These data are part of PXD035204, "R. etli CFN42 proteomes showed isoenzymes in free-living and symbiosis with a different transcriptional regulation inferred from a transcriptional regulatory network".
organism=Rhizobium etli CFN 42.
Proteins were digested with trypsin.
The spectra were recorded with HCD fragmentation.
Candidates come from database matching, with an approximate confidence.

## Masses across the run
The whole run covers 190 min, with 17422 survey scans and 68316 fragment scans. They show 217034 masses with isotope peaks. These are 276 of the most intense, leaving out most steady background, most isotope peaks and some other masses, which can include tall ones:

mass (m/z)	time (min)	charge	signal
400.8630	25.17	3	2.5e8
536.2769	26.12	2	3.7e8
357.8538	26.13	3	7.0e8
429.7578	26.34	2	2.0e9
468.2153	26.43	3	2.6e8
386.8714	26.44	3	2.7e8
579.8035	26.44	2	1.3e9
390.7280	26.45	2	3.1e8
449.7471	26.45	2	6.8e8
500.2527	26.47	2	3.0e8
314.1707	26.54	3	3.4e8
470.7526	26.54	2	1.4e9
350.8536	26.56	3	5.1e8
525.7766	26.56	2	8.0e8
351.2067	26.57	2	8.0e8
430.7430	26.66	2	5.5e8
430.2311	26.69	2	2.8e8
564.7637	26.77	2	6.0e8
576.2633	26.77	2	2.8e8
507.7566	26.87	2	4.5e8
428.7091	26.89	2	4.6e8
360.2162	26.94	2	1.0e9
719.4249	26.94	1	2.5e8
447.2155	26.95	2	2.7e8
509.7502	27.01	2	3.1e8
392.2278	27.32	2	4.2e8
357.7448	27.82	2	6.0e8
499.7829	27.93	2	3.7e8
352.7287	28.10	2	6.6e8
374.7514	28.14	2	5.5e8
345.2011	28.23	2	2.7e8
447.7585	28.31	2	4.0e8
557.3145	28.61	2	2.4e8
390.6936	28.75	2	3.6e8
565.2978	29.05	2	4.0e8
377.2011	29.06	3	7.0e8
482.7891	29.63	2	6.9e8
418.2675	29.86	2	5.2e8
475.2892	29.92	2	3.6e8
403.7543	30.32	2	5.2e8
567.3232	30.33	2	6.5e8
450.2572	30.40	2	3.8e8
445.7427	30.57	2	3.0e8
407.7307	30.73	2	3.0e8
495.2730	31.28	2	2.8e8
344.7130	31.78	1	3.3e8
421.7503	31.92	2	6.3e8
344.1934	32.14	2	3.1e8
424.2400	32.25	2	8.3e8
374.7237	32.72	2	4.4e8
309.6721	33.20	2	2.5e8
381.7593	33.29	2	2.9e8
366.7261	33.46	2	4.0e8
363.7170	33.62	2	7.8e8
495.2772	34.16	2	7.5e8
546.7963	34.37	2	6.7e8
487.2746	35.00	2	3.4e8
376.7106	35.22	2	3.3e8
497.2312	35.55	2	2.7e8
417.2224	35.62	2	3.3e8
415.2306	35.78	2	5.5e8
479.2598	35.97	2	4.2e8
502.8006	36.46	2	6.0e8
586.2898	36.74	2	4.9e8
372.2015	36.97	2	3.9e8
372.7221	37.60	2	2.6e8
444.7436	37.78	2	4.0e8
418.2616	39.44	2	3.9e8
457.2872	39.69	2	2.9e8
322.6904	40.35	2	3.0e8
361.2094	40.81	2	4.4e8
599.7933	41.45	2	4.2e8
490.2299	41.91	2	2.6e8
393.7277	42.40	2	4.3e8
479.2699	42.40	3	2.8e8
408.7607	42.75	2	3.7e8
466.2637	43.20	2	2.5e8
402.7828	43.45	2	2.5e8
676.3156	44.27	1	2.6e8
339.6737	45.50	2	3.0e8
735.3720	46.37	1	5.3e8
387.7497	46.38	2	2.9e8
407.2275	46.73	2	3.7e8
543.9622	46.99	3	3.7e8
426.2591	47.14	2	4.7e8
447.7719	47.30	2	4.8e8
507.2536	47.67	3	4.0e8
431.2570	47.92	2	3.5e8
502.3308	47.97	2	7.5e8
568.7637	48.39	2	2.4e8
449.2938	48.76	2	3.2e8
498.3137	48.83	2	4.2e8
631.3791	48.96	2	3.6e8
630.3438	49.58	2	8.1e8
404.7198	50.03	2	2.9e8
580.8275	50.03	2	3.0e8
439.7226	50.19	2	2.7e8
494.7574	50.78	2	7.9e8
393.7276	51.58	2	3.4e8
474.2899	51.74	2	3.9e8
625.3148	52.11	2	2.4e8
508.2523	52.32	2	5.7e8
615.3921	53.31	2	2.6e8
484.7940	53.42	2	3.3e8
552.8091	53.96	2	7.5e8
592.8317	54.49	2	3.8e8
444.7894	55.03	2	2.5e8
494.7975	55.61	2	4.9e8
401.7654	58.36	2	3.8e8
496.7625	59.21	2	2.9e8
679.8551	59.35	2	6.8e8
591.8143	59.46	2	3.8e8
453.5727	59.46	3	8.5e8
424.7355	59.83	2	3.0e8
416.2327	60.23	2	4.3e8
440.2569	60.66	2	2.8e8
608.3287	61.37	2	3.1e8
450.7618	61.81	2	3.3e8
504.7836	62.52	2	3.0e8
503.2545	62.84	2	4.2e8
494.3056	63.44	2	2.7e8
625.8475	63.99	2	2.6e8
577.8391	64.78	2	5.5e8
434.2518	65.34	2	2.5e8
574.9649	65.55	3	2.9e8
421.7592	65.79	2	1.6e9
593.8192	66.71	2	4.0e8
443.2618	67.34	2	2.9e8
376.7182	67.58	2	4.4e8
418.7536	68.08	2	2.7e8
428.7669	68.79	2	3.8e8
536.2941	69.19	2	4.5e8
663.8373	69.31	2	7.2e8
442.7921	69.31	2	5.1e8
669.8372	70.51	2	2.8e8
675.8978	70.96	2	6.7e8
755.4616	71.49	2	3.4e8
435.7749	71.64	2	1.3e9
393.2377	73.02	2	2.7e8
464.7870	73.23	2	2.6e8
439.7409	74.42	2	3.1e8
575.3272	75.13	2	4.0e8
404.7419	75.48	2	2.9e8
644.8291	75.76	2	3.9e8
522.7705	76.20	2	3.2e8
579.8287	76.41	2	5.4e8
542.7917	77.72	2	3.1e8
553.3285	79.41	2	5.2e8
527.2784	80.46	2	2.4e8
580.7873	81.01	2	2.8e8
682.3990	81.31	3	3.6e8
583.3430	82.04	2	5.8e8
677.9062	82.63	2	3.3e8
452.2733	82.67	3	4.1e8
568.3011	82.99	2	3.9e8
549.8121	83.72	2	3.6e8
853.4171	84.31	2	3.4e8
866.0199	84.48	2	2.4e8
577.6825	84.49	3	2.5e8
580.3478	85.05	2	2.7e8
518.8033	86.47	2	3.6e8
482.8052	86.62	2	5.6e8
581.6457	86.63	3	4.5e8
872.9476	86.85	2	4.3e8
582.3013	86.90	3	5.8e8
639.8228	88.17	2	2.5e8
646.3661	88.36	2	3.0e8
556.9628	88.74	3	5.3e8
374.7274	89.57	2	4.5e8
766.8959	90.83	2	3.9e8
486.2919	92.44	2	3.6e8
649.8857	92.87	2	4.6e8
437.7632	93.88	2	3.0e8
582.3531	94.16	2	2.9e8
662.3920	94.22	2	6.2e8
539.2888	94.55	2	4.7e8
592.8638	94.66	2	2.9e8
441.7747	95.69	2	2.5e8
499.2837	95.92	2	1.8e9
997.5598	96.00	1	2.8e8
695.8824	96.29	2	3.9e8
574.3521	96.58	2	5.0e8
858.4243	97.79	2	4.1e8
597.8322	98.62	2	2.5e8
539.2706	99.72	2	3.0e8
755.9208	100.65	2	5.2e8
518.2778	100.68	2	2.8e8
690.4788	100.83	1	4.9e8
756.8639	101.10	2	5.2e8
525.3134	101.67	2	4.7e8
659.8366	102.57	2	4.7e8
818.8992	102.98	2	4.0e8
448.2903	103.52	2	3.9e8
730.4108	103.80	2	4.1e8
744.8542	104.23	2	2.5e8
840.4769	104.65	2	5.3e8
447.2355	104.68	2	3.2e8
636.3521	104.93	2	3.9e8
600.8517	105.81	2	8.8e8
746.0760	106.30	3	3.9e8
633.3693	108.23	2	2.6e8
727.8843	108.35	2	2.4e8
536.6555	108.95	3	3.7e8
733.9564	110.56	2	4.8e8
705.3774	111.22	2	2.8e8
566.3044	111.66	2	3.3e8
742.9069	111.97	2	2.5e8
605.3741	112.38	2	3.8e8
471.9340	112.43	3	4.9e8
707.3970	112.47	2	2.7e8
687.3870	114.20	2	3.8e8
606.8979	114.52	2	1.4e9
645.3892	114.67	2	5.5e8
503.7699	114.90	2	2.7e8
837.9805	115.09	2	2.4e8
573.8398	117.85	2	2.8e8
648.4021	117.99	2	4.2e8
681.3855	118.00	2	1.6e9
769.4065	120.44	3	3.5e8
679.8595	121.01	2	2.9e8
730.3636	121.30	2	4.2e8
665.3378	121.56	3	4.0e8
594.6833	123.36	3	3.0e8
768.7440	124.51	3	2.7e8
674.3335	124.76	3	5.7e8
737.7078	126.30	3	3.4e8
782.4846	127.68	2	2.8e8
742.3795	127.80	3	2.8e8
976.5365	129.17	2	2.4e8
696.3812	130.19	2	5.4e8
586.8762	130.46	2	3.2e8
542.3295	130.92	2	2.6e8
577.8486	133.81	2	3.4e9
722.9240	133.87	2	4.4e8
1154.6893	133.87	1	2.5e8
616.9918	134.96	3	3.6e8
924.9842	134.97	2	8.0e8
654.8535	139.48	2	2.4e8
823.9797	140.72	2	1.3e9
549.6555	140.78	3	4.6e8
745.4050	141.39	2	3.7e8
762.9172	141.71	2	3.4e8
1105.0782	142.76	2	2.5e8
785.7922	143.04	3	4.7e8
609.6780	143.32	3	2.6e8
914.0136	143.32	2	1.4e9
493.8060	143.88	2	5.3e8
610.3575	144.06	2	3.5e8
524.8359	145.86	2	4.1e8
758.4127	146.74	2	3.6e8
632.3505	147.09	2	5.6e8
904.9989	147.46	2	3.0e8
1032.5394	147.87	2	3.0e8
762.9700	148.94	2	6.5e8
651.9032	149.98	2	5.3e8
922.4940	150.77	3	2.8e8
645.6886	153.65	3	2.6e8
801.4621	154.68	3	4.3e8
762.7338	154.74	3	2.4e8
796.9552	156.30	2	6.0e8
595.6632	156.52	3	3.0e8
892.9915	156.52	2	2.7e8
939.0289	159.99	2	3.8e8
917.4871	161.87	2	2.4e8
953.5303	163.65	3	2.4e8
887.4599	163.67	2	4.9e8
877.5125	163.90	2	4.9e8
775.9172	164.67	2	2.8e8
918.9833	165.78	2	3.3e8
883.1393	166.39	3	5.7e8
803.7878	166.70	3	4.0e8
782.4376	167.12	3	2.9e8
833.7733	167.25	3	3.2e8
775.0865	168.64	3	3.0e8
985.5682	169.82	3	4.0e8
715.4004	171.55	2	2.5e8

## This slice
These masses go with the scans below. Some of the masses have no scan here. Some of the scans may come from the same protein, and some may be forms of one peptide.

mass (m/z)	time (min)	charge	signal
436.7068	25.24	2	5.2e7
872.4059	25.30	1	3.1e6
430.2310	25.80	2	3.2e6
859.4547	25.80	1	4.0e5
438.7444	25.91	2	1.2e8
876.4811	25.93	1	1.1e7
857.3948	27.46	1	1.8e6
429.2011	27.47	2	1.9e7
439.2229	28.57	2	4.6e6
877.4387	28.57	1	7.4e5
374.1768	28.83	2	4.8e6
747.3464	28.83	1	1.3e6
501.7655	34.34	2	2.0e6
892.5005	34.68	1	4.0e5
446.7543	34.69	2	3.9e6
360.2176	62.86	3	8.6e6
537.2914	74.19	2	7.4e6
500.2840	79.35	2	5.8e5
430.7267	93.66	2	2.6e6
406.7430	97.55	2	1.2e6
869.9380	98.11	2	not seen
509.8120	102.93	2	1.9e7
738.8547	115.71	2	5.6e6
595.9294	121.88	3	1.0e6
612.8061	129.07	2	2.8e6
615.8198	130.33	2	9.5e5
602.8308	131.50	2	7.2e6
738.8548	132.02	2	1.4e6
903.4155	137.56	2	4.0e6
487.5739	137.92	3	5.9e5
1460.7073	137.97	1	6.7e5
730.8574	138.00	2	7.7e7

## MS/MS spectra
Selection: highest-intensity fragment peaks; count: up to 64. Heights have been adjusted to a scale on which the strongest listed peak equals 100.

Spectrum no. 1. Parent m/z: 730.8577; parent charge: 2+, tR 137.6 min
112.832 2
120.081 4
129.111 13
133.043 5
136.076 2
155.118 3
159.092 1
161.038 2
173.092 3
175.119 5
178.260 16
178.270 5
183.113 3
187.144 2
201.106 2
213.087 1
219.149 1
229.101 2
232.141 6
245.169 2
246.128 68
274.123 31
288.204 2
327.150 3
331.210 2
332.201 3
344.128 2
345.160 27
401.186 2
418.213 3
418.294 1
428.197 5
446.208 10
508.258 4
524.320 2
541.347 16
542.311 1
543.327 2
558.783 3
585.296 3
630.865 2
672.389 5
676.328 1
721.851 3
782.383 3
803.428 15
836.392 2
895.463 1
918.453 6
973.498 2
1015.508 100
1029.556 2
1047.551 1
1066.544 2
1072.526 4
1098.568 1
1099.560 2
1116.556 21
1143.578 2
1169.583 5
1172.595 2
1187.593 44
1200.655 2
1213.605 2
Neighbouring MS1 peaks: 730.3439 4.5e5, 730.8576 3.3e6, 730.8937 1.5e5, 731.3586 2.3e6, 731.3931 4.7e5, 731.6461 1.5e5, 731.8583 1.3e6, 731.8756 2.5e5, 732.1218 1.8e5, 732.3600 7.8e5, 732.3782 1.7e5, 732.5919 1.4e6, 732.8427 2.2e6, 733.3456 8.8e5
Explained peaks: 1015.508: y(9) | 246.128: a(2) | 1187.593: y(11) | 274.123: b(2) | 345.160: b(3) | 1116.556: y(10) | 541.347: y(5) | 803.428: y(7) | 446.208: b(4) | 918.453: y(8) | 232.141: y(2) | 133.043: a(1) | 175.119: y(1) | 1169.583: y(11)-H2O | 428.197: b(4)-H2O | 672.389: y(6) | 508.258: y(9)^2 | 721.851: p-H2O^2 | 585.296: y(11)-H2O^2 | 173.092: int(AT) | 558.783: y(10)^2 | 418.213: a(4) | 327.150: b(3)-H2O | 229.101: int(MP) | 344.128: int(PDM) | 524.320: y(5)-NH3 | 331.210: y(3) | 201.106: int(MP-CO) | 213.087: int(PD)
Shortlist:
#1 C[Carbamidomethyl]IATPDMMPLVGR: 99%
Protein: Large ribosomal subunit protein uL1 (rplA, Q2K9M7)

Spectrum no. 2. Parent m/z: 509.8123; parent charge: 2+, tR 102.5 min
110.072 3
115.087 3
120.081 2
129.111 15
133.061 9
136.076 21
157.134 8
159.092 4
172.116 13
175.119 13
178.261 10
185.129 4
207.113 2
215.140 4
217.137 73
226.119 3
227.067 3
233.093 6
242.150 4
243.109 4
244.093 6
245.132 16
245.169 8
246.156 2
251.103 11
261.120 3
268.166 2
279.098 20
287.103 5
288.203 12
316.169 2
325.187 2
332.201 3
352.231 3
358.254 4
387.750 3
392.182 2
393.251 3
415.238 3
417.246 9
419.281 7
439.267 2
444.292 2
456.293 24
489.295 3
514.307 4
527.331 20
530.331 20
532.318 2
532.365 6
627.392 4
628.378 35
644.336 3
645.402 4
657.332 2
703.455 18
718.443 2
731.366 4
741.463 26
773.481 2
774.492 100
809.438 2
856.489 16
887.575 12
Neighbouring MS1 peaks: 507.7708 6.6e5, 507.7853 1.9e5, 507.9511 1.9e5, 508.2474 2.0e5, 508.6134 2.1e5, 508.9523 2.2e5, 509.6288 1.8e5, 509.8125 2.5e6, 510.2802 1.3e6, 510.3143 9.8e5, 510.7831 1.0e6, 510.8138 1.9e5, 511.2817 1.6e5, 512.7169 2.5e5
Explained peaks: 456.293: b(4) | 527.331: b(5) | 175.119: y(1) | 120.081: Imm-F | 439.267: b(4)-NH3 | 246.156: y(2)
Shortlist:
#1 TVRVAVFAR: 50%
Protein: Large ribosomal subunit protein uL1 (rplA, Q2K9M7), if the peptide is right
Probably mixed in: YDLTAPLAR [z=2] - 279.098: b(2) | 392.182: b(3) | 628.378: y(6) | 741.463: y(7) | 856.489: y(8)

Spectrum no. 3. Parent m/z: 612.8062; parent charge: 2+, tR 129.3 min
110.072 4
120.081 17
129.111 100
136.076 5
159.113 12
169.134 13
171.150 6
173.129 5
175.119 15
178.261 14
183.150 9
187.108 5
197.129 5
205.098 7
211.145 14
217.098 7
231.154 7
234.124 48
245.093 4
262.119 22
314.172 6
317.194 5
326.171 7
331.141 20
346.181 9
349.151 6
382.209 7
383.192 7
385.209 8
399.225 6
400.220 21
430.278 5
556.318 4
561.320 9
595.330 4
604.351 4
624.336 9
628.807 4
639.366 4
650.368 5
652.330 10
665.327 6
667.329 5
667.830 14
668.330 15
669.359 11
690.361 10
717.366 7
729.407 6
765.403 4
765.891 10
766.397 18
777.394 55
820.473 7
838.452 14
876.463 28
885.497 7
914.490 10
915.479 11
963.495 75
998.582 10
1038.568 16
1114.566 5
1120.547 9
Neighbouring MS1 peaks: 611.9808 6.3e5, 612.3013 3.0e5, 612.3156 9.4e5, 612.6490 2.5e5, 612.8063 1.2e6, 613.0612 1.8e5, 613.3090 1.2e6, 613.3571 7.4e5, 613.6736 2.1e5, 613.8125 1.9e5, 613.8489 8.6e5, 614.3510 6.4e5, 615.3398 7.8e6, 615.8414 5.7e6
Explained peaks: 963.495: y(9) | 777.394: y(7) | 234.124: a(2) | 876.463: y(8) | 262.119: b(2) | 331.141: b(3)-H2O | 120.081: Imm-F | 175.119: y(1) | 690.361: y(6) | 561.320: y(5) | 349.151: b(3) | 317.194: y(3) | 430.278: y(4) | 245.093: b(2)-NH3
Shortlist:
#1 NFSVSEMLAAR: 99%
Protein: Probable branched-chain-amino-acid aminotransferase (RHE_CH01953, Q2K8U7)

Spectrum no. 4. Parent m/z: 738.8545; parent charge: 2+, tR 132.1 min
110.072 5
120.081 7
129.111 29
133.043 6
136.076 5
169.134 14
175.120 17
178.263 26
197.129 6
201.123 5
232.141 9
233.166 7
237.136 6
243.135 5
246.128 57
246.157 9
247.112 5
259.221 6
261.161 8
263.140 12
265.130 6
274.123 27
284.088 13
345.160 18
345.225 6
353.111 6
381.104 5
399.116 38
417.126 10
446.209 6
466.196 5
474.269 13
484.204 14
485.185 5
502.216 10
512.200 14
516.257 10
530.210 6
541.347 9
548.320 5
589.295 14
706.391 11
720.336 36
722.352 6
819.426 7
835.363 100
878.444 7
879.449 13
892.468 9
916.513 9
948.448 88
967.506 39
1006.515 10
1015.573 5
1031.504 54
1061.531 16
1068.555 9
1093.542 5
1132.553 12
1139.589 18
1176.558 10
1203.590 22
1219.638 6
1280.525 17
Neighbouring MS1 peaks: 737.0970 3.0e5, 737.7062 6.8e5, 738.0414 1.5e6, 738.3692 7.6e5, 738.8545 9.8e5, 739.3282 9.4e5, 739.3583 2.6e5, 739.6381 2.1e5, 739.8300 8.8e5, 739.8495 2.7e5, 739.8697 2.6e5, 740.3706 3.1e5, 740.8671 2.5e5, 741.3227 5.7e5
Against scan 1, the neutral mass is about 15.99 Da heavier. Recurring here: that scan's b(2), b(3), b(4), y(1), y(2) and y(5). Shifted by that mass, divided by the ion's charge: scan 1's y(7) to 819.426, y(9) to 1031.504, y(9)^2 to 516.257, y(10) to 1132.553, y(11) to 1203.590.
Explained peaks: 246.128: a(2) | 1031.504: y(9) | 967.506: y(9)-CH4SO | 274.123: b(2) | 1203.590: y(11) | 345.160: b(3) | 1139.589: y(11)-CH4SO | 175.120: y(1) | 1132.553: y(10) | 516.257: y(9)^2 | 541.347: y(5) | 232.141: y(2) | 1068.555: y(10)-CH4SO | 819.426: y(7) | 446.209: b(4) | 133.043: a(1)
Shortlist:
#1 C[Carbamidomethyl]IATPDM[Oxidation]MPLVGR: 50%
#2 C[Carbamidomethyl]IATPDMM[Oxidation]PLVGR: 50%
The doubt is over which residue is modified.
Protein: Large ribosomal subunit protein uL1 (rplA, Q2K9M7)

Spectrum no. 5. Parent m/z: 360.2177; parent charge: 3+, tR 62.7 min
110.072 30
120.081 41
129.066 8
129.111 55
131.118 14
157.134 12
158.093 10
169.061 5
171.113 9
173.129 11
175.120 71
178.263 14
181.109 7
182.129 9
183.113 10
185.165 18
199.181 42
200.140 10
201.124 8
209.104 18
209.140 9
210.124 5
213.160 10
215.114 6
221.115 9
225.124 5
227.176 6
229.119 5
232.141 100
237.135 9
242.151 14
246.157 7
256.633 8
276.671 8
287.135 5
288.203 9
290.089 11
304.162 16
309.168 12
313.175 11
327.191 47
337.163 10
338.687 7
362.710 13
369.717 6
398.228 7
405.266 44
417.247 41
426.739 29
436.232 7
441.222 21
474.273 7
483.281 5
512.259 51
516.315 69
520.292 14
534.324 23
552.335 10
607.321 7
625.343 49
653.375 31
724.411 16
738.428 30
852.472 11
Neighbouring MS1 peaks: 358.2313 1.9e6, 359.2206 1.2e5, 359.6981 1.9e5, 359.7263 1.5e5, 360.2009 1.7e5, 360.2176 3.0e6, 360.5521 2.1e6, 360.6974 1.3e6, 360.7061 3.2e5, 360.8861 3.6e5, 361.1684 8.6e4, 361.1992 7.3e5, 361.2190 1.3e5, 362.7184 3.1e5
Explained peaks: 175.120: y(1) | 512.259: y(4) | 625.343: y(5) | 738.428: y(6) | 110.072: Imm-H | 441.222: y(3) | 304.162: y(2) | 242.151: b(2) | 313.175: y(5)^2 | 158.093: y(1)-NH3 | 221.115: y(3)^2 | 256.633: y(4)^2 | 474.273: y(8)-H2O^2 | 369.717: y(6)^2 | 287.135: y(2)-NH3 | 483.281: y(8)^2 | 225.124: b(2)-NH3
Shortlist:
#1 LQVLLAHER: 99%
Protein: Cell division topological specificity factor (minE, Q2JZU4)
Probably mixed in: LLGAAHVIER [z=3] - 227.176: b(2) | 417.247: y(3) | 516.315: y(4) | 653.375: y(5) | 724.411: y(6) | 852.472: y(8)

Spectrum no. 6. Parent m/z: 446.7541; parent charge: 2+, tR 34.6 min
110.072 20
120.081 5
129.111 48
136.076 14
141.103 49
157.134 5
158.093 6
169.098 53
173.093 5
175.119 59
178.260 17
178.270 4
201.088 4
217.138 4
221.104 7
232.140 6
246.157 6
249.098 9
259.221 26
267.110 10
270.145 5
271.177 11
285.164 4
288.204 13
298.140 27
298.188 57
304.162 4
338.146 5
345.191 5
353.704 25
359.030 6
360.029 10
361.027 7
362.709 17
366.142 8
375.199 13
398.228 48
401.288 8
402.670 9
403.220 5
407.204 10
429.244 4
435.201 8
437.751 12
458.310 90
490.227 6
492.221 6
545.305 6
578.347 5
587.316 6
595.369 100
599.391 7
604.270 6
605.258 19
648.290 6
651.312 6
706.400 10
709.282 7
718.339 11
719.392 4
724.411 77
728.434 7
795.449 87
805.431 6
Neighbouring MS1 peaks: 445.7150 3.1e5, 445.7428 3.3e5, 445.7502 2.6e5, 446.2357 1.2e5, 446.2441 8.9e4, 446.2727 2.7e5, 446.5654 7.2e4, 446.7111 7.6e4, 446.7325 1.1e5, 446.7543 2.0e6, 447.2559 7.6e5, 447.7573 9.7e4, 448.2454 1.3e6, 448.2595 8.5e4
Explained peaks: 595.369: y(5) | 458.310: y(4) | 795.449: y(7) | 724.411: y(6) | 175.119: y(1) | 298.188: y(5)^2 | 169.098: b(2) | 141.103: a(2) | 398.228: y(7)^2 | 298.140: b(3) | 353.704: y(6)-H2O^2 | 110.072: Imm-H | 362.709: y(6)^2 | 288.204: y(2) | 437.751: p-H2O^2 | 271.177: y(2)-NH3 | 407.204: a(4) | 706.400: y(6)-H2O | 267.110: int(EH) | 249.098: int(EH-H2O) | 435.201: b(4) | 401.288: y(3) | 492.221: b(5) | 158.093: y(1)-NH3 | 173.093: int(AE-CO) | 578.347: y(5)-NH3 | 338.146: int(AEH) | 270.145: a(3) | 201.088: int(AE)
Shortlist:
#1 PAEHGILR: 99%
Protein: Probable branched-chain-amino-acid aminotransferase (RHE_CH01953, Q2K8U7)

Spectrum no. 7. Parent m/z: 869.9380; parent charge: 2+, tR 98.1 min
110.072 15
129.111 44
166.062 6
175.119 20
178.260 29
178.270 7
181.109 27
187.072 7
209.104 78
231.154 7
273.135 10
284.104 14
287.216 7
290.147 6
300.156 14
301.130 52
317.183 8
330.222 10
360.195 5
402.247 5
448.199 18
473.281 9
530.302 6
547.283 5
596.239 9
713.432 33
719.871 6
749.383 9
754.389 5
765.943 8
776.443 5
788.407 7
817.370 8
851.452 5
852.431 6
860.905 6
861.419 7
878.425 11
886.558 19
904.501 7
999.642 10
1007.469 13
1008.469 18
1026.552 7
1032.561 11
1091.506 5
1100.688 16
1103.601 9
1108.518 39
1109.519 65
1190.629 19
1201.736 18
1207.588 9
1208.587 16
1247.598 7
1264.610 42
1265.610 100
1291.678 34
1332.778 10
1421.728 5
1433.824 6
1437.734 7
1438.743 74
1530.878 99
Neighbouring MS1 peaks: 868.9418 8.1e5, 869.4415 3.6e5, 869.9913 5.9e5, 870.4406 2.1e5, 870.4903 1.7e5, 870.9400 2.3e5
Explained peaks: 1438.743: y(12) | 301.130: b(2) | 1291.678: y(11) | 175.119: y(1) | 1190.629: y(10) | 448.199: b(3) | 110.072: Imm-H | 1032.561: y(8) | 273.135: a(2) | 1103.601: y(9) | 817.370: b(7)-H2O | 788.407: y(13)^2 | 904.501: y(7) | 861.419: p-NH3^2 | 719.871: y(12)^2 | 402.247: y(3) | 776.443: y(6) | 1421.728: y(12)-NH3
Shortlist:
#1 YHFTSAQQQFVNLR: 99%
Protein: Luciferase-like monooxygenase (RHE_CH03476, Q2K4K4)

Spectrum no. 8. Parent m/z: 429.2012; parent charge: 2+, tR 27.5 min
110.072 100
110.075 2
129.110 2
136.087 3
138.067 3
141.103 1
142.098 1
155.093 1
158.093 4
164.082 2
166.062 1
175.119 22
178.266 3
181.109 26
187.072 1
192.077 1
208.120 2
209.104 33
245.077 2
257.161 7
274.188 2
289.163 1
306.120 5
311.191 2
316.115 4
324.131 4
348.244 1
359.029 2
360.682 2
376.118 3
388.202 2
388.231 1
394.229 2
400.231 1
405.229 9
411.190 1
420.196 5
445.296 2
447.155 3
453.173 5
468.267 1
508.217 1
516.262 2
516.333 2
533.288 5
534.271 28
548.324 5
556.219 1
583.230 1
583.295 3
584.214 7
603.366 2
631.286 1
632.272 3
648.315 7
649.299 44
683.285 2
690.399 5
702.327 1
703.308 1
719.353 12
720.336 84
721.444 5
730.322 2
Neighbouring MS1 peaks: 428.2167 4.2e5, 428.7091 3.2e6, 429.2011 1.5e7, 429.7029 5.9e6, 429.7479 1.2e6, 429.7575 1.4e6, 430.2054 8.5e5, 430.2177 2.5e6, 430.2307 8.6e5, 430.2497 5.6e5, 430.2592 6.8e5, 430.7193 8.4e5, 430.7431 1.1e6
Explained peaks: 110.072: Imm-H | 720.336: y(6) | 649.299: y(5) | 209.104: b(2) | 534.271: y(4) | 181.109: a(2) | 175.119: y(1) | 405.229: y(3) | 584.214: b(5) | 257.161: y(2)-NH3 | 453.173: b(4) | 306.120: b(3)-H2O | 420.196: p-H2O^2 | 158.093: y(1)-NH3 | 316.115: int(ADQ[Deamidated]) | 324.131: b(3) | 632.272: y(5)-NH3 | 447.155: int(ADQ[Deamidated]M) | 376.118: int(DQ[Deamidated]M) | 245.077: int(DQ[Deamidated]) | 388.202: y(3)-NH3 | 516.262: y(4)-H2O | 274.188: y(2) | 683.285: b(6) | 703.308: y(6)-NH3 | 556.219: a(5) | 702.327: y(6)-H2O | 631.286: y(5)-H2O | 187.072: int(AD)
Shortlist:
#1 HADQ[Deamidated]MVR: 99%
Protein: Large ribosomal subunit protein uL1 (rplA, Q2K9M7)

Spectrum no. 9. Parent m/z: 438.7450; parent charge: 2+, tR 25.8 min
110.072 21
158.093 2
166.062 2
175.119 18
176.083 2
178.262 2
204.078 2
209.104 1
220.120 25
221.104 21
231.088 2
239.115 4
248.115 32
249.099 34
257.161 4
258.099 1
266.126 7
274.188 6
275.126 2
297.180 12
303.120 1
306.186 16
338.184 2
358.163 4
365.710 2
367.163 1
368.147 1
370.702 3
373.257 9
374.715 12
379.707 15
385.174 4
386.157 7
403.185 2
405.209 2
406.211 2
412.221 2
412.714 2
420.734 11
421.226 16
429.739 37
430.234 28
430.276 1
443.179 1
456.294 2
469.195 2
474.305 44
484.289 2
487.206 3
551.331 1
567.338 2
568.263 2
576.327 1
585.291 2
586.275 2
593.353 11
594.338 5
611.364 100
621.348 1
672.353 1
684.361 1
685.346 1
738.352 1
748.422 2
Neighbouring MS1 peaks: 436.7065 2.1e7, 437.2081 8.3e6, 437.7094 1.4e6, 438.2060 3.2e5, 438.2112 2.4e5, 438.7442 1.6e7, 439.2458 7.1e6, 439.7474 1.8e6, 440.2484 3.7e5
Explained peaks: 611.364: y(5) | 474.305: y(4) | 429.739: p-H2O^2 | 249.099: b(2)-NH3 | 248.115: b(2)-H2O | 430.234: p-NH3^2 | 110.072: Imm-H | 221.104: int(HT-H2O) | 175.119: y(1) | 306.186: y(5)^2 | 374.715: y(6)^2 | 297.180: y(5)-H2O^2 | 593.353: y(5)-H2O | 373.257: y(3) | 266.126: b(2) | 386.157: b(3)-NH3 | 274.188: y(2) | 594.338: y(5)-NH3 | 239.115: int(HT) | 385.174: b(3)-H2O | 257.161: y(2)-NH3 | 487.206: b(4)-NH3 | 365.710: y(6)-H2O^2 | 748.422: y(6) | 158.093: y(1)-NH3 | 275.126: int(HH) | 585.291: b(5)-H2O | 338.184: int(HTV) | 403.185: b(3) | 586.275: b(5)-NH3 | 456.294: y(4)-H2O | 684.361: b(6)-H2O | 685.346: b(6)-NH3
Shortlist:
#1 QHHTVVR: 99%
Protein: Large ribosomal subunit protein bL21 (rplU, Q2K2Y1)

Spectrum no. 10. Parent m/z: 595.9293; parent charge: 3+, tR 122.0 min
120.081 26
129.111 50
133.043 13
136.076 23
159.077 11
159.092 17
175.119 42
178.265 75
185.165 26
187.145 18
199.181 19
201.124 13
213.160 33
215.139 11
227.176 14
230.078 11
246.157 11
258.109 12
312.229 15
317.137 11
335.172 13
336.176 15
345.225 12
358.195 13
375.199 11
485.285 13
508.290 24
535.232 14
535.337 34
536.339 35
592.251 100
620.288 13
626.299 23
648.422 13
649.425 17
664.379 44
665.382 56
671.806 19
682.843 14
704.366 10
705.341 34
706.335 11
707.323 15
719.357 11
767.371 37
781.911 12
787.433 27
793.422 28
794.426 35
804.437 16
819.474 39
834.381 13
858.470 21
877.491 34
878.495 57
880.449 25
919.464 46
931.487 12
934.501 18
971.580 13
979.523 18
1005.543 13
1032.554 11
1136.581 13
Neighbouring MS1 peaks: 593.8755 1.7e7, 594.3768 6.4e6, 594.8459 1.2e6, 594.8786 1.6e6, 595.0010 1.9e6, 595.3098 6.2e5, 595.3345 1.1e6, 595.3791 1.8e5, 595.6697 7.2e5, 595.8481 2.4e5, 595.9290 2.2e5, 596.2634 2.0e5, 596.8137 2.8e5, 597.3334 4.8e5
Explained peaks: 592.251: y(5) | 175.119: y(1) | 705.341: y(6) | 120.081: Imm-F | 535.232: y(4) | 834.381: b(8) | 620.288: b(6) | 133.043: Imm-C(cam) | 375.199: y(3) | 719.357: b(7)
Shortlist:
#1 VGVGC[Carbamidomethyl]FVDSC[Carbamidomethyl]IGC[Carbamidomethyl]AER: 99%
Protein: Alcohol dehydrogenase (NADP+) protein (adh, Q2K6K8)
Probably mixed in: RLPPAIGGDLEGVYVAR [z=3] - 246.157: y(2) | 345.225: y(3) | 508.290: y(4) | 535.337: b(5) | 648.422: b(6) | 664.379: y(6) | 793.422: y(7) | 877.491: b(9)

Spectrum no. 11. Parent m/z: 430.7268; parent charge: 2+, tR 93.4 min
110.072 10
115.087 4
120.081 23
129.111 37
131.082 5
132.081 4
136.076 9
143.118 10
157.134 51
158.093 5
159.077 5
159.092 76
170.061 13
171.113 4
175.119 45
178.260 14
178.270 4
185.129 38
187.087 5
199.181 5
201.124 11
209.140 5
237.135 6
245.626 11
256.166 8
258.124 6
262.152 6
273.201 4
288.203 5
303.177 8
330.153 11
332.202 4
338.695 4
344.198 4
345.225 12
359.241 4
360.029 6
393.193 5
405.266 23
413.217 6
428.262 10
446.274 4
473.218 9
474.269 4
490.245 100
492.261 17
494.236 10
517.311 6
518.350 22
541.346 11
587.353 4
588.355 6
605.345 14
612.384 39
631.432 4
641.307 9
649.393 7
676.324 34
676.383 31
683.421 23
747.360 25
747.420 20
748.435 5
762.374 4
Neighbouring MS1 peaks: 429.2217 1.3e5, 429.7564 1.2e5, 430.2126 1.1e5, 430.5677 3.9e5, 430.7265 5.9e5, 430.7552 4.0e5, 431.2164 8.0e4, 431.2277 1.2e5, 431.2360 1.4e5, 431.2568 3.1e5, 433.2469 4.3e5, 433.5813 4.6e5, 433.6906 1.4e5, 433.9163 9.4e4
Explained peaks: 490.245: y(4) | 159.092: Imm-W | 157.134: a(2) | 175.119: y(1) | 185.129: b(2) | 676.324: y(5) | 747.360: y(6) | 330.153: y(5)-NH3^2 | 245.626: y(4)^2 | 473.218: y(4)-NH3 | 262.152: y(2) | 258.124: int(AW) | 393.193: y(3) | 158.093: y(1)-NH3
Shortlist:
#1 IAWPMSR: 99%
Protein: Probable branched-chain-amino-acid aminotransferase (RHE_CH01953, Q2K8U7)

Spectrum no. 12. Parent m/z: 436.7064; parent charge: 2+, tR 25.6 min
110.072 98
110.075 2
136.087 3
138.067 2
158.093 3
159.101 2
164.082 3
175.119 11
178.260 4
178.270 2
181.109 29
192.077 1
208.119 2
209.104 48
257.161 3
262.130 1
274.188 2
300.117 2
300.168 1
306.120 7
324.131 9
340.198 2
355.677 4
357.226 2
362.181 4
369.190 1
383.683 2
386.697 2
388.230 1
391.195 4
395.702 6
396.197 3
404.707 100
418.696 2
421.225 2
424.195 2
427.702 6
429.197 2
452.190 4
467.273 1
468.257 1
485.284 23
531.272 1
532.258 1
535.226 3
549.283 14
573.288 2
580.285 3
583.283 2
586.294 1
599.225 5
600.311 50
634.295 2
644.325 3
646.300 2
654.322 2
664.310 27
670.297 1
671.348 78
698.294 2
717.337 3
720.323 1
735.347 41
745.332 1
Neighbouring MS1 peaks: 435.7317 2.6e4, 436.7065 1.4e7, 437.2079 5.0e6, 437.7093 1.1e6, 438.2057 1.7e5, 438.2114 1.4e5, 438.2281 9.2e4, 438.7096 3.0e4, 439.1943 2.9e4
Against scan 8, the neutral mass is about 15.01 Da heavier. The peaks in common include that scan's b(2), b(3), y(1) and y(2). Shifted by that mass: scan 8's b(5) to 599.225, b(6) to 698.294, y(4) to 549.283, y(5) to 664.310, y(6) to 735.347.
Explained peaks: 404.707: p-CH4SO^2 | 110.072: Imm-H | 671.348: y(6)-CH4SO | 600.311: y(5)-CH4SO | 209.104: b(2) | 735.347: y(6) | 181.109: a(2) | 664.310: y(5) | 485.284: y(4)-CH4SO | 549.283: y(4) | 175.119: y(1) | 324.131: b(3) | 306.120: b(3)-H2O | 427.702: p-H2O^2 | 599.225: b(5) | 452.190: b(4) | 535.226: b(5)-CH4SO | 158.093: y(1)-NH3 | 257.161: y(2)-NH3 | 717.337: y(6)-H2O | 424.195: a(4) | 274.188: y(2) | 357.226: y(3)-CH4SO | 646.300: y(5)-H2O | 634.295: b(6)-CH4SO | 421.225: y(3) | 698.294: b(6) | 300.117: b(5)^2 | 670.297: a(6) | 531.272: y(4)-H2O | 532.258: y(4)-NH3
Shortlist:
#1 HADQM[Oxidation]VR: 99%
Protein: Large ribosomal subunit protein uL1 (rplA, Q2K9M7)

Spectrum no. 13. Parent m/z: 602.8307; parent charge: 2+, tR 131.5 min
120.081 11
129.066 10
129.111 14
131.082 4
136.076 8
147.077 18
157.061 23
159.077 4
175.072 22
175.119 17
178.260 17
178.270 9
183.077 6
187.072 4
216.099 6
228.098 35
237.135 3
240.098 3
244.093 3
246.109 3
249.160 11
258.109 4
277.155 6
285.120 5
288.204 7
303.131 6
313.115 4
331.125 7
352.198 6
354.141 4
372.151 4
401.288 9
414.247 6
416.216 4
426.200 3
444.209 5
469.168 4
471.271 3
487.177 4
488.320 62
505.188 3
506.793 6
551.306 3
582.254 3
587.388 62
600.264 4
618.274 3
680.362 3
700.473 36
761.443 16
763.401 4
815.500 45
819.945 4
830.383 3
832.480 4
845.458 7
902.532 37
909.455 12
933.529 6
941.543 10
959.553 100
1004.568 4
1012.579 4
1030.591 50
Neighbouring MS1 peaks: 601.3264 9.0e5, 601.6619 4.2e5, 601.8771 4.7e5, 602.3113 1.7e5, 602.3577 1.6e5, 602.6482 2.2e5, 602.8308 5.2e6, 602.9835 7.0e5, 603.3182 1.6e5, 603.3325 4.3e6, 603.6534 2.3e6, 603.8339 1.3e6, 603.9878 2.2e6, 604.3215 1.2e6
Explained peaks: 959.553: y(9) | 488.320: y(4) | 587.388: y(5) | 1030.591: y(10) | 815.500: y(7) | 902.532: y(8) | 700.473: y(6) | 228.098: b(3)-H2O | 157.061: b(2)-H2O | 175.072: b(2) | 147.077: a(2) | 175.119: y(1) | 129.066: int(AG) | 941.543: y(9)-H2O | 401.288: y(3) | 288.204: y(2) | 331.125: int(AGSD) | 506.793: y(10)-H2O^2 | 216.099: int(SAG) | 303.131: b(4) | 285.120: b(4)-H2O | 159.077: int(SA) | 1012.579: y(10)-H2O | 131.082: int(SA-CO) | 487.177: b(6)-H2O | 372.151: b(5)-H2O | 600.264: b(7)-H2O | 505.188: b(6) | 471.271: y(9)-H2O^2 | 246.109: b(3) | 618.274: b(7)
Shortlist:
#1 SSAGSDLVSLLR: 99%
Protein: Cell division topological specificity factor (minE, Q2JZU4)
Probably mixed in: LYLDWNATAPLHPAAR [z=3] - 277.155: b(2) | 414.247: y(4) | 551.306: y(5) | 761.443: y(7) | 832.480: y(8) | 933.529: y(9) | 1004.568: y(10)

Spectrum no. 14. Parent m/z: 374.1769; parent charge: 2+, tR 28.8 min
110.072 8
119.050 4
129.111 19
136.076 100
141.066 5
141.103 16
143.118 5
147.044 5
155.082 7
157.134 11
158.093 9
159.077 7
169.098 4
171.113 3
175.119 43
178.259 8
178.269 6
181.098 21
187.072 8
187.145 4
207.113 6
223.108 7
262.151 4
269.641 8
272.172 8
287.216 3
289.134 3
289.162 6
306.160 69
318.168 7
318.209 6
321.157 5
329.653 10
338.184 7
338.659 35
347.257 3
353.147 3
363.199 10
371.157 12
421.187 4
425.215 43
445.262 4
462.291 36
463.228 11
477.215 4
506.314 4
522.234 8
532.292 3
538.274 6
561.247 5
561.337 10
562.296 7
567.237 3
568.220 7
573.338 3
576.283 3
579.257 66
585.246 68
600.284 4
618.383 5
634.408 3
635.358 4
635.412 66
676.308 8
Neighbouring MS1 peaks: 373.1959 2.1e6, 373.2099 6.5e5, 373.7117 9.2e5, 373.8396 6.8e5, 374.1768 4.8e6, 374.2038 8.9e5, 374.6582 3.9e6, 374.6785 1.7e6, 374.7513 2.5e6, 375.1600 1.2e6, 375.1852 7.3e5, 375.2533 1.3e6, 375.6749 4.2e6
Explained peaks: 306.160: y(2) | 579.257: y(5) | 175.119: y(1) | 338.659: y(6)^2 | 141.103: a(2) | 371.157: int(PGTD) | 329.653: y(6)-H2O^2 | 158.093: y(1)-NH3 | 676.308: y(6) | 522.234: y(4) | 561.247: y(5)-H2O | 169.098: b(2) | 421.187: y(3) | 289.134: y(2)-NH3
Shortlist:
#1 APGTDMR: 99%
Protein: Luciferase-like monooxygenase (RHE_CH03476, Q2K4K4)

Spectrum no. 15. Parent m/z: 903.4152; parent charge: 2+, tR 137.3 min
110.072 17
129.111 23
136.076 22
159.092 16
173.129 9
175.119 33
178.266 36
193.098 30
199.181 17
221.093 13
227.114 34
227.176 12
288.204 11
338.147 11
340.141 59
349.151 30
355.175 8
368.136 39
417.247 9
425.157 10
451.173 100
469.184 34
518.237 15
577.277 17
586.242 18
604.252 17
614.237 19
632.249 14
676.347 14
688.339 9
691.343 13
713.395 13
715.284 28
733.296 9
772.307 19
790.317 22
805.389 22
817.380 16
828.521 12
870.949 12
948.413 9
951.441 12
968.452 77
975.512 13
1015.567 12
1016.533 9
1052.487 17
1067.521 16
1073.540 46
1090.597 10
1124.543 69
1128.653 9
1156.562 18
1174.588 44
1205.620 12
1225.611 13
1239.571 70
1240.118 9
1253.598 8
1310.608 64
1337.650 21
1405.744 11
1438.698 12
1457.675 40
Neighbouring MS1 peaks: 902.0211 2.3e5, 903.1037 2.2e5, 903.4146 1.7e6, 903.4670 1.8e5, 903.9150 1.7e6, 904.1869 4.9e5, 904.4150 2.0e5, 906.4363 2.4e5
Explained peaks: 968.452: y(7) | 1239.571: y(10) | 1124.543: y(9) | 1310.608: y(11) | 1457.675: y(12) | 175.119: y(1) | 349.151: b(3) | 193.098: a(2) | 136.076: Imm-Y | 805.389: y(6) | 577.277: y(4) | 1067.521: y(8) | 676.347: y(5) | 221.093: b(2) | 288.204: y(2) | 417.247: y(3)
Shortlist:
#1 GYQFADGVYEVC[Carbamidomethyl]EIR: 99%
Protein: Probable branched-chain-amino-acid aminotransferase (RHE_CH01953, Q2K8U7)

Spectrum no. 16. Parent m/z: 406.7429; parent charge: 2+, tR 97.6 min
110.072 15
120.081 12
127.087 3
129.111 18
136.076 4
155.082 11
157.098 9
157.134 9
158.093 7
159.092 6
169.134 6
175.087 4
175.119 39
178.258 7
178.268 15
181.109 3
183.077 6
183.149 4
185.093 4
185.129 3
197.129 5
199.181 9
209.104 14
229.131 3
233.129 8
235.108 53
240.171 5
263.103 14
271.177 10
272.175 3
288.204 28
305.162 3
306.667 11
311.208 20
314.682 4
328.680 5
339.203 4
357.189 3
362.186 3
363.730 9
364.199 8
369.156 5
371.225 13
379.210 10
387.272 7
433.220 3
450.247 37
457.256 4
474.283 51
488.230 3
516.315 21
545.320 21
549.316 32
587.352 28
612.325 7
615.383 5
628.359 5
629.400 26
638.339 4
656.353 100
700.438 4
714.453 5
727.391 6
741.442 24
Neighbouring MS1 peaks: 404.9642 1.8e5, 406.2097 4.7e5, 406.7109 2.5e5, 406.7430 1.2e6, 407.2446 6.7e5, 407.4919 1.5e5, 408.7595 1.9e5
Explained peaks: 175.119: y(1) | 288.204: y(2) | 545.320: y(4) | 271.177: y(2)-NH3 | 158.093: y(1)-NH3 | 159.092: Imm-W | 240.171: a(3)
Shortlist:
#1 VAPWALR: 25%
#2 VAPAWLR: 15%
Two adjacent residues could be the other way round.
Protein: HTH-type transcriptional regulator TtuA (RHE_PF00476, Q2JYH0), if the peptide is right

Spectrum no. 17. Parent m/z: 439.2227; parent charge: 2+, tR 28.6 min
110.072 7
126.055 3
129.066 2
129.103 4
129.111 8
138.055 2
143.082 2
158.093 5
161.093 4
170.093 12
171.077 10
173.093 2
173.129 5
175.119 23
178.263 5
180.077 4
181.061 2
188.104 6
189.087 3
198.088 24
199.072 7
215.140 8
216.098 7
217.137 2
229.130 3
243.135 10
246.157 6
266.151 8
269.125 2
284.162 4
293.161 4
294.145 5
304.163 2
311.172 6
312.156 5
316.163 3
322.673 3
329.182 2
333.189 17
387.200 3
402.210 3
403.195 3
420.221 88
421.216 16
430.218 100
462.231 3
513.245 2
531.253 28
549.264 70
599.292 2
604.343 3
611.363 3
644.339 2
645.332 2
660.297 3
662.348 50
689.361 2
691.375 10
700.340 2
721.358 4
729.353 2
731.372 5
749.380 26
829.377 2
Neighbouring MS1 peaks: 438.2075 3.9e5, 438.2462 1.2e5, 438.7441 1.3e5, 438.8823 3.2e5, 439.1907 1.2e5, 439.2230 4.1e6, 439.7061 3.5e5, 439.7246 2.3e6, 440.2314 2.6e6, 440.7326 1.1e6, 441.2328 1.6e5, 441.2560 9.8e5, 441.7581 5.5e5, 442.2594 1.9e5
Explained peaks: 430.218: p-H2O^2 | 420.221: y(4) | 549.264: y(5) | 662.348: y(6) | 531.253: y(5)-H2O | 749.380: y(7) | 198.088: b(2)-H2O | 175.119: y(1) | 333.189: y(3) | 243.135: int(LE) | 215.140: int(LE-CO) | 216.098: b(2) | 199.072: b(2)-NH3 | 246.157: y(2) | 188.104: a(2) | 311.172: b(3)-H2O | 731.372: y(7)-H2O | 158.093: y(1)-NH3 | 312.156: b(3)-NH3 | 229.130: y(2)-NH3 | 403.195: y(4)-NH3 | 322.673: y(6)-H2O^2 | 316.163: y(3)-NH3 | 402.210: y(4)-H2O | 644.339: y(6)-H2O | 329.182: b(3)
Shortlist:
#1 QSLESSAR: 99%
Protein: Luciferase-like monooxygenase (RHE_CH03476, Q2K4K4)

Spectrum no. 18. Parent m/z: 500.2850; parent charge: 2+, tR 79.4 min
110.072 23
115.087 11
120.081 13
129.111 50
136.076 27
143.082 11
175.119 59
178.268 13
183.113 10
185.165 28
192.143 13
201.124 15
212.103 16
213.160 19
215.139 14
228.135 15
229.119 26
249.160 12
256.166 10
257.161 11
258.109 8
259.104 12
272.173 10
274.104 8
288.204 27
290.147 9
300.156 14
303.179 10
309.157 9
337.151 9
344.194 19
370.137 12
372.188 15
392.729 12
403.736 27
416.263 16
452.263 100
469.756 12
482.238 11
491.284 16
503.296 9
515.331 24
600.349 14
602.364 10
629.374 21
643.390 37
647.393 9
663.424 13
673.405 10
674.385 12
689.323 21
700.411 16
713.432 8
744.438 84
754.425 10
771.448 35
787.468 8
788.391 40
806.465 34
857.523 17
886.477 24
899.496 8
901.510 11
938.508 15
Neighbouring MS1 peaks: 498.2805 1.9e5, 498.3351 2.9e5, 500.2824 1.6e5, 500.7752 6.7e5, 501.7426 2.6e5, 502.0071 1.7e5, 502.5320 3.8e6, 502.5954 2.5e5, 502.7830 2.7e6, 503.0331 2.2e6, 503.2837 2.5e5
Explained peaks: 175.119: y(1) | 771.448: y(8) | 229.119: b(2) | 886.477: y(9) | 629.374: y(6) | 491.284: p-H2O^2 | 700.411: y(7) | 201.124: a(2) | 300.156: b(3) | 754.425: y(8)-NH3
Shortlist:
#1 IDAAGNLIGR: 70%
Protein: N-carbamoyl-L-amino-acid hydrolase (GGE46_003693, A0A7W6ZIL7), if the peptide is right
Probably mixed in: AAITQVLQR [z=2] - 143.082: b(2) | 256.166: b(3) | 303.179: y(2) | 416.263: y(3) | 515.331: y(4) | 643.390: y(5) | 744.438: y(6) | 857.523: y(7)

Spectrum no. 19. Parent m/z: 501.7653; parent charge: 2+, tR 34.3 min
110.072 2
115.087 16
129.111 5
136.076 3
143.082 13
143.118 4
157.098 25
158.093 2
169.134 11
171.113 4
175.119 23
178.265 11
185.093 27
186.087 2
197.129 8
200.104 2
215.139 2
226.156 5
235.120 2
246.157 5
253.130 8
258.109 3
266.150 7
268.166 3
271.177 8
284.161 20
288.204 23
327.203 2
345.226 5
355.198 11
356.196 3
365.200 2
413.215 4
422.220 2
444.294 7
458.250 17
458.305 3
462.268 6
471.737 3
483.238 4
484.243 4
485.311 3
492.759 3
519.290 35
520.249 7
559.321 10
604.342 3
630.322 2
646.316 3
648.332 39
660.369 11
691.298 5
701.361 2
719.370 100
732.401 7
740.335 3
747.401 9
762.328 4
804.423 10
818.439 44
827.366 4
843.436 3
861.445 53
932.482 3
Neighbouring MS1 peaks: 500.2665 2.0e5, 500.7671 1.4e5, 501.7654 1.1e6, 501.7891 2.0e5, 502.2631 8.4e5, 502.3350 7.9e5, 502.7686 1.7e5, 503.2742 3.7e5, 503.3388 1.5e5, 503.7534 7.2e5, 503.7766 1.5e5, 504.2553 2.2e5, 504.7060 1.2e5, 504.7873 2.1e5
Explained peaks: 719.370: y(7) | 818.439: y(8) | 648.332: y(6) | 519.290: y(5) | 185.093: b(2) | 157.098: a(2) | 175.119: y(1) | 284.161: b(3) | 458.250: y(9)^2 | 169.134: int(PV-CO) | 355.198: b(4) | 197.129: int(PV) | 266.150: b(3)-H2O | 462.268: y(4) | 484.243: b(5) | 171.113: int(VA) | 143.118: int(VA-CO) | 492.759: p-H2O^2 | 268.166: int(PVA) | 258.109: int(AEG) | 630.322: y(6)-H2O | 327.203: a(4) | 158.093: y(1)-NH3 | 701.361: y(7)-H2O
Shortlist:
#1 SPVAEGSTVR: 99%
Protein: Luciferase-like monooxygenase (RHE_CH03476, Q2K4K4)

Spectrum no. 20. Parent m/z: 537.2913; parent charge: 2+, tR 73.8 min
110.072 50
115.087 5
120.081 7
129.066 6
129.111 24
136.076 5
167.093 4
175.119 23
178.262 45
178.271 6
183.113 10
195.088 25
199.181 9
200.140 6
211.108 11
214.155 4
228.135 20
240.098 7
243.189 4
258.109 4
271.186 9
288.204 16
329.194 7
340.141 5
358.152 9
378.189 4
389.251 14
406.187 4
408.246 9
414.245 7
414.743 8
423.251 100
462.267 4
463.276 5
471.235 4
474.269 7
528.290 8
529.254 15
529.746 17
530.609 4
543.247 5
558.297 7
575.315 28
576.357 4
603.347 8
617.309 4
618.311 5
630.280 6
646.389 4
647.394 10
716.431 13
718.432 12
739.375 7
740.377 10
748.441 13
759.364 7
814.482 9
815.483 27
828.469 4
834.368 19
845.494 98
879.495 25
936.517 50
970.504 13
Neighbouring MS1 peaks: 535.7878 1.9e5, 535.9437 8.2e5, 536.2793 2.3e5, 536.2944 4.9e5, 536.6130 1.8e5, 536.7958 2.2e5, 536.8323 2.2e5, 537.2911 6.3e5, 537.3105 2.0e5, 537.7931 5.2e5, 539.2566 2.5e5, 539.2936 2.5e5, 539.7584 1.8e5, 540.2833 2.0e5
Explained peaks: 936.517: y(8) | 110.072: Imm-H | 879.495: y(7) | 195.088: b(2) | 175.119: y(1) | 389.251: y(3) | 716.431: y(6) | 358.152: b(3) | 603.347: y(5) | 528.290: p-H2O^2 | 340.141: b(3)-H2O | 136.076: Imm-Y | 167.093: a(2) | 471.235: b(4)
Shortlist:
#1 HGYIVDLTR: 99%
Protein: Probable branched-chain-amino-acid aminotransferase (RHE_CH01953, Q2K8U7)

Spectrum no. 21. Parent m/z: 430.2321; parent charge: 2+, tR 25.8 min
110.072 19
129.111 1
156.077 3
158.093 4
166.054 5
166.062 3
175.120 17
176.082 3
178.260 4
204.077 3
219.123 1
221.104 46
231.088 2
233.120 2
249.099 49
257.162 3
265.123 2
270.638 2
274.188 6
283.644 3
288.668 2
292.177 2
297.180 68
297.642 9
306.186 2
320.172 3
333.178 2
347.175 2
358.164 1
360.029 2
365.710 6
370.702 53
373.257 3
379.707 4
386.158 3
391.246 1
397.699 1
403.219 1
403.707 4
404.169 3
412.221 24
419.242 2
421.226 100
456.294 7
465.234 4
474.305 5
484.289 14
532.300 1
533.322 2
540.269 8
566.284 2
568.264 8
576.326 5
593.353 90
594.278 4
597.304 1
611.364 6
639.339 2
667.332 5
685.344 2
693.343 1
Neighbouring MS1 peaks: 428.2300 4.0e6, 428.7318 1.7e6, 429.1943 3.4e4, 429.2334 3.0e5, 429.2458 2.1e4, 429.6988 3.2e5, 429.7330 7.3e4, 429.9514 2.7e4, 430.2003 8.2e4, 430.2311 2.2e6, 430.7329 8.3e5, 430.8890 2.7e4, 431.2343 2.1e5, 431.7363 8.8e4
Relative to scan 9, the neutral mass is about 17.03 Da lighter. Recurring here: that scan's y(1), y(2), y(3), y(4), y(5) and y(5)^2. Moved by the same mass: that scan's b(2) to 249.099, b(3) to 386.158.
Explained peaks: 421.226: p-H2O^2 | 593.353: y(5)-H2O | 297.180: y(5)-H2O^2 | 249.099: b(2) | 221.104: a(2) | 110.072: Imm-H | 175.120: y(1) | 568.264: b(5)-H2O | 456.294: y(4)-H2O | 365.710: y(6)-H2O^2 | 274.188: y(2) | 611.364: y(5) | 474.305: y(4) | 667.332: b(6)-H2O | 158.093: y(1)-NH3 | 373.257: y(3) | 257.162: y(2)-NH3 | 386.158: b(3) | 306.186: y(5)^2 | 231.088: b(2)-H2O | 685.344: b(6) | 358.164: a(3)
Shortlist:
#1 [Gln->pyro-Glu]-QHHTVVR: 98%
Protein: Large ribosomal subunit protein bL21 (rplU, Q2K2Y1)

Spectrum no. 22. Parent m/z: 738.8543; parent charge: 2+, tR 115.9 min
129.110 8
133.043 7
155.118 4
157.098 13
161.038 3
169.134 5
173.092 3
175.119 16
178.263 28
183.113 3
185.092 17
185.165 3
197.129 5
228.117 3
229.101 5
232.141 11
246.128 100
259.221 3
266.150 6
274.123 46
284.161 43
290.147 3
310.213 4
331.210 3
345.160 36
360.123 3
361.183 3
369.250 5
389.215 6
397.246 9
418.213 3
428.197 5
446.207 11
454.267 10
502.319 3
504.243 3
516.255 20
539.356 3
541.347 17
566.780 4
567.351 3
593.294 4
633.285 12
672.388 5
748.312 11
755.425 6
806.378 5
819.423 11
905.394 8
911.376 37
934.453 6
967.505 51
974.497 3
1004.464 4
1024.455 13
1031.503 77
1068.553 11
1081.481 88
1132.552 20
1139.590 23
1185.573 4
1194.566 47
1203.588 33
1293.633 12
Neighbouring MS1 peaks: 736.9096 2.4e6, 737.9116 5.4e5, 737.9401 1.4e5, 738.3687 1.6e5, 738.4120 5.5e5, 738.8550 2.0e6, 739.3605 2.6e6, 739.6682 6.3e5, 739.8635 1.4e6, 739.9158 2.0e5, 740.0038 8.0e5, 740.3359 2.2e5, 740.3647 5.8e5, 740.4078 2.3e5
Against scan 1, the neutral mass is about 15.99 Da heavier. Recurring here: that scan's b(2), b(3), b(4), y(1), y(2), y(3), y(5) and y(6). Shifted by that mass, divided by the ion's charge: that scan's y(7) to 819.423, y(8) to 934.453, y(9) to 1031.503, y(9)^2 to 516.255, y(10) to 1132.552.
Explained peaks: 246.128: a(2) | 1031.503: y(9) | 967.505: y(9)-CH4SO | 274.123: b(2) | 345.160: b(3) | 1203.588: y(11) | 1139.590: y(11)-CH4SO | 1132.552: y(10) | 516.255: y(9)^2 | 541.347: y(5) | 175.119: y(1) | 157.098: int(VG) | 1068.553: y(10)-CH4SO | 819.423: y(7) | 232.141: y(2) | 446.207: b(4) | 133.043: a(1) | 755.425: y(7)-CH4SO | 934.453: y(8) | 428.197: b(4)-H2O | 229.101: int(MP) | 672.388: y(6) | 1185.573: y(11)-H2O | 593.294: y(11)-H2O^2 | 566.780: y(10)^2 | 310.213: int(PLV) | 173.092: int(AT) | 360.123: int(PDM[Oxidation]) | 331.210: y(3) | 418.213: a(4)
Shortlist:
#1 C[Carbamidomethyl]IATPDM[Oxidation]MPLVGR: 95%
Protein: Large ribosomal subunit protein uL1 (rplA, Q2K9M7)
Probably mixed in: SPVLGIYDEDVDR [z=2] - 185.092: b(2) | 284.161: b(3) | 290.147: y(2) | 389.215: y(3) | 397.246: b(4) | 454.267: b(5) | 504.243: y(4) | 567.351: b(6) | 633.285: y(5) | 748.312: y(6) | 911.376: y(7) | 1024.455: y(8) | 1081.481: y(9) | 1194.566: y(10) | 1293.633: y(11)

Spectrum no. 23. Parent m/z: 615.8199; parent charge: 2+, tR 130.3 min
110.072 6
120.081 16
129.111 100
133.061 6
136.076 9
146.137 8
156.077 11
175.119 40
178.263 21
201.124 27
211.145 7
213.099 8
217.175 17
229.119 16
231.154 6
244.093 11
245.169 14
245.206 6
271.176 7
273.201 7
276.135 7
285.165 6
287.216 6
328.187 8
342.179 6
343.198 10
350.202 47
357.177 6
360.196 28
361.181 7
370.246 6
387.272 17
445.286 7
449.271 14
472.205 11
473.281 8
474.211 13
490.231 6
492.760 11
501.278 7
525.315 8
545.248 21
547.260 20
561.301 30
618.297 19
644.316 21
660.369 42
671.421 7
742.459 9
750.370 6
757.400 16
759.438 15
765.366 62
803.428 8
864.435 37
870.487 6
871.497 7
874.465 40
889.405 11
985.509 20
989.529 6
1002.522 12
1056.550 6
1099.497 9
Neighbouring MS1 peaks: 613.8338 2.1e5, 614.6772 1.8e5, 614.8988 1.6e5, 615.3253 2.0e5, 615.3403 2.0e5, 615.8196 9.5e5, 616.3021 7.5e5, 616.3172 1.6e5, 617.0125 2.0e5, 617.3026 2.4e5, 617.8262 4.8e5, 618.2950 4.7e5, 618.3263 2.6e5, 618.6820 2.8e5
Explained peaks: 660.369: y(6) | 874.465: y(8) | 175.119: y(1) | 561.301: y(5) | 201.124: a(2) | 229.119: b(2) | 759.438: y(7) | 1002.522: y(9) | 472.205: b(4) | 492.760: y(9)-H2O^2 | 361.181: y(3) | 357.177: b(3)
Shortlist:
#1 DLQDVVSIADR: 99%
Protein: Inositol-1-monophosphatase (RHE_CH02123, Q2K8C9)

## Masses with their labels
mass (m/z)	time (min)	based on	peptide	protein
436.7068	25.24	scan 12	HADQM[Oxidation]VR	rplA
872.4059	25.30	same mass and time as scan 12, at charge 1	HADQM[Oxidation]VR	rplA
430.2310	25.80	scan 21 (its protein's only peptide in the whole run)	[Gln->pyro-Glu]-QHHTVVR	rplU (rests on one peptide)
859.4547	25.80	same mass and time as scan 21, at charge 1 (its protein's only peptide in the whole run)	[Gln->pyro-Glu]-QHHTVVR	rplU (rests on one peptide)
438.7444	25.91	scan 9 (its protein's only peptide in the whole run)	QHHTVVR	rplU (rests on one peptide)
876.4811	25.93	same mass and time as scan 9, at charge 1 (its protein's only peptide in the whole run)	QHHTVVR	rplU (rests on one peptide)
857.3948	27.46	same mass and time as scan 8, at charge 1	HADQ[Deamidated]MVR	rplA
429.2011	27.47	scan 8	HADQ[Deamidated]MVR	rplA
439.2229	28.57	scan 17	QSLESSAR	Luciferase-like monooxygenase (Q2K4K4)
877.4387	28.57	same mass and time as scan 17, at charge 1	QSLESSAR	Luciferase-like monooxygenase (Q2K4K4)
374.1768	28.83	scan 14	APGTDMR	Luciferase-like monooxygenase (Q2K4K4)
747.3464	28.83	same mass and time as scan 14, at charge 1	APGTDMR	Luciferase-like monooxygenase (Q2K4K4)
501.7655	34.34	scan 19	SPVAEGSTVR	Luciferase-like monooxygenase (Q2K4K4)
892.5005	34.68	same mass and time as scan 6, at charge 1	PAEHGILR	Probable branched-chain-amino-acid aminotransferase (Q2K8U7)
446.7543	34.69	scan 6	PAEHGILR	Probable branched-chain-amino-acid aminotransferase (Q2K8U7)
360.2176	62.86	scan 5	LQVLLAHER	minE
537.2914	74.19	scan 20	HGYIVDLTR	Probable branched-chain-amino-acid aminotransferase (Q2K8U7)
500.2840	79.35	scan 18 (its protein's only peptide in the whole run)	IDAAGNLIGR (uncertain)	N-carbamoyl-L-amino-acid hydrolase (A0A7W6ZIL7), if the peptide is right (rests on one peptide)
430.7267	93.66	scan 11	IAWPMSR	Probable branched-chain-amino-acid aminotransferase (Q2K8U7)
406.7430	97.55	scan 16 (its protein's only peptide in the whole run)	VAPWALR (only a guess)	HTH-type transcriptional regulator TtuA (Q2JYH0), if the peptide is right (rests on one peptide)
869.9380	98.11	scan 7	YHFTSAQQQFVNLR	Luciferase-like monooxygenase (Q2K4K4)
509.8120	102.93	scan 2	TVRVAVFAR (uncertain)	rplA, if the peptide is right
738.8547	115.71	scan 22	C[Carbamidomethyl]IATPDM[Oxidation]MPLVGR	rplA
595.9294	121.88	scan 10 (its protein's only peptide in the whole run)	VGVGC[Carbamidomethyl]FVDSC[Carbamidomethyl]IGC[Carbamidomethyl]AER	adh (rests on one peptide)
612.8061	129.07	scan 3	NFSVSEMLAAR	Probable branched-chain-amino-acid aminotransferase (Q2K8U7)
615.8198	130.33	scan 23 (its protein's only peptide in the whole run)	DLQDVVSIADR	Inositol-1-monophosphatase (Q2K8C9) (rests on one peptide)
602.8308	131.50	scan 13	SSAGSDLVSLLR	minE
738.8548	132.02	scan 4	C[Carbamidomethyl]IATPDM[Oxidation]MPLVGR (site uncertain)	rplA
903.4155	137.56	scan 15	GYQFADGVYEVC[Carbamidomethyl]EIR	Probable branched-chain-amino-acid aminotransferase (Q2K8U7)
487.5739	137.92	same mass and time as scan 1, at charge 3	C[Carbamidomethyl]IATPDMMPLVGR	rplA
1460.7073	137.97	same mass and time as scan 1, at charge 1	C[Carbamidomethyl]IATPDMMPLVGR	rplA
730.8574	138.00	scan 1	C[Carbamidomethyl]IATPDMMPLVGR	rplA

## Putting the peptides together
- Scans 1, 4, 8, 12 and 22: 2 peptides of Large ribosomal subunit protein uL1 (rplA, Q2K9M7). These scans cover residues 52-58 and 112-124 of its 233 residues. Scan 2 may belong here too.
- Scans 3, 6, 11, 15 and 20: 5 peptides of Probable branched-chain-amino-acid aminotransferase (RHE_CH01953, Q2K8U7). These scans cover residues 25-48, 62-68, 201-208 and 230-240 of its 287 residues.
- Scans 5 and 13: 2 peptides of Cell division topological specificity factor (minE, Q2JZU4). These scans cover residues 20-40 of its 86 residues.
- Scans 7, 14, 17 and 19: 4 peptides of Luciferase-like monooxygenase (RHE_CH03476, Q2K4K4). These scans cover residues 10-27, 109-115 and 233-246 of its 333 residues.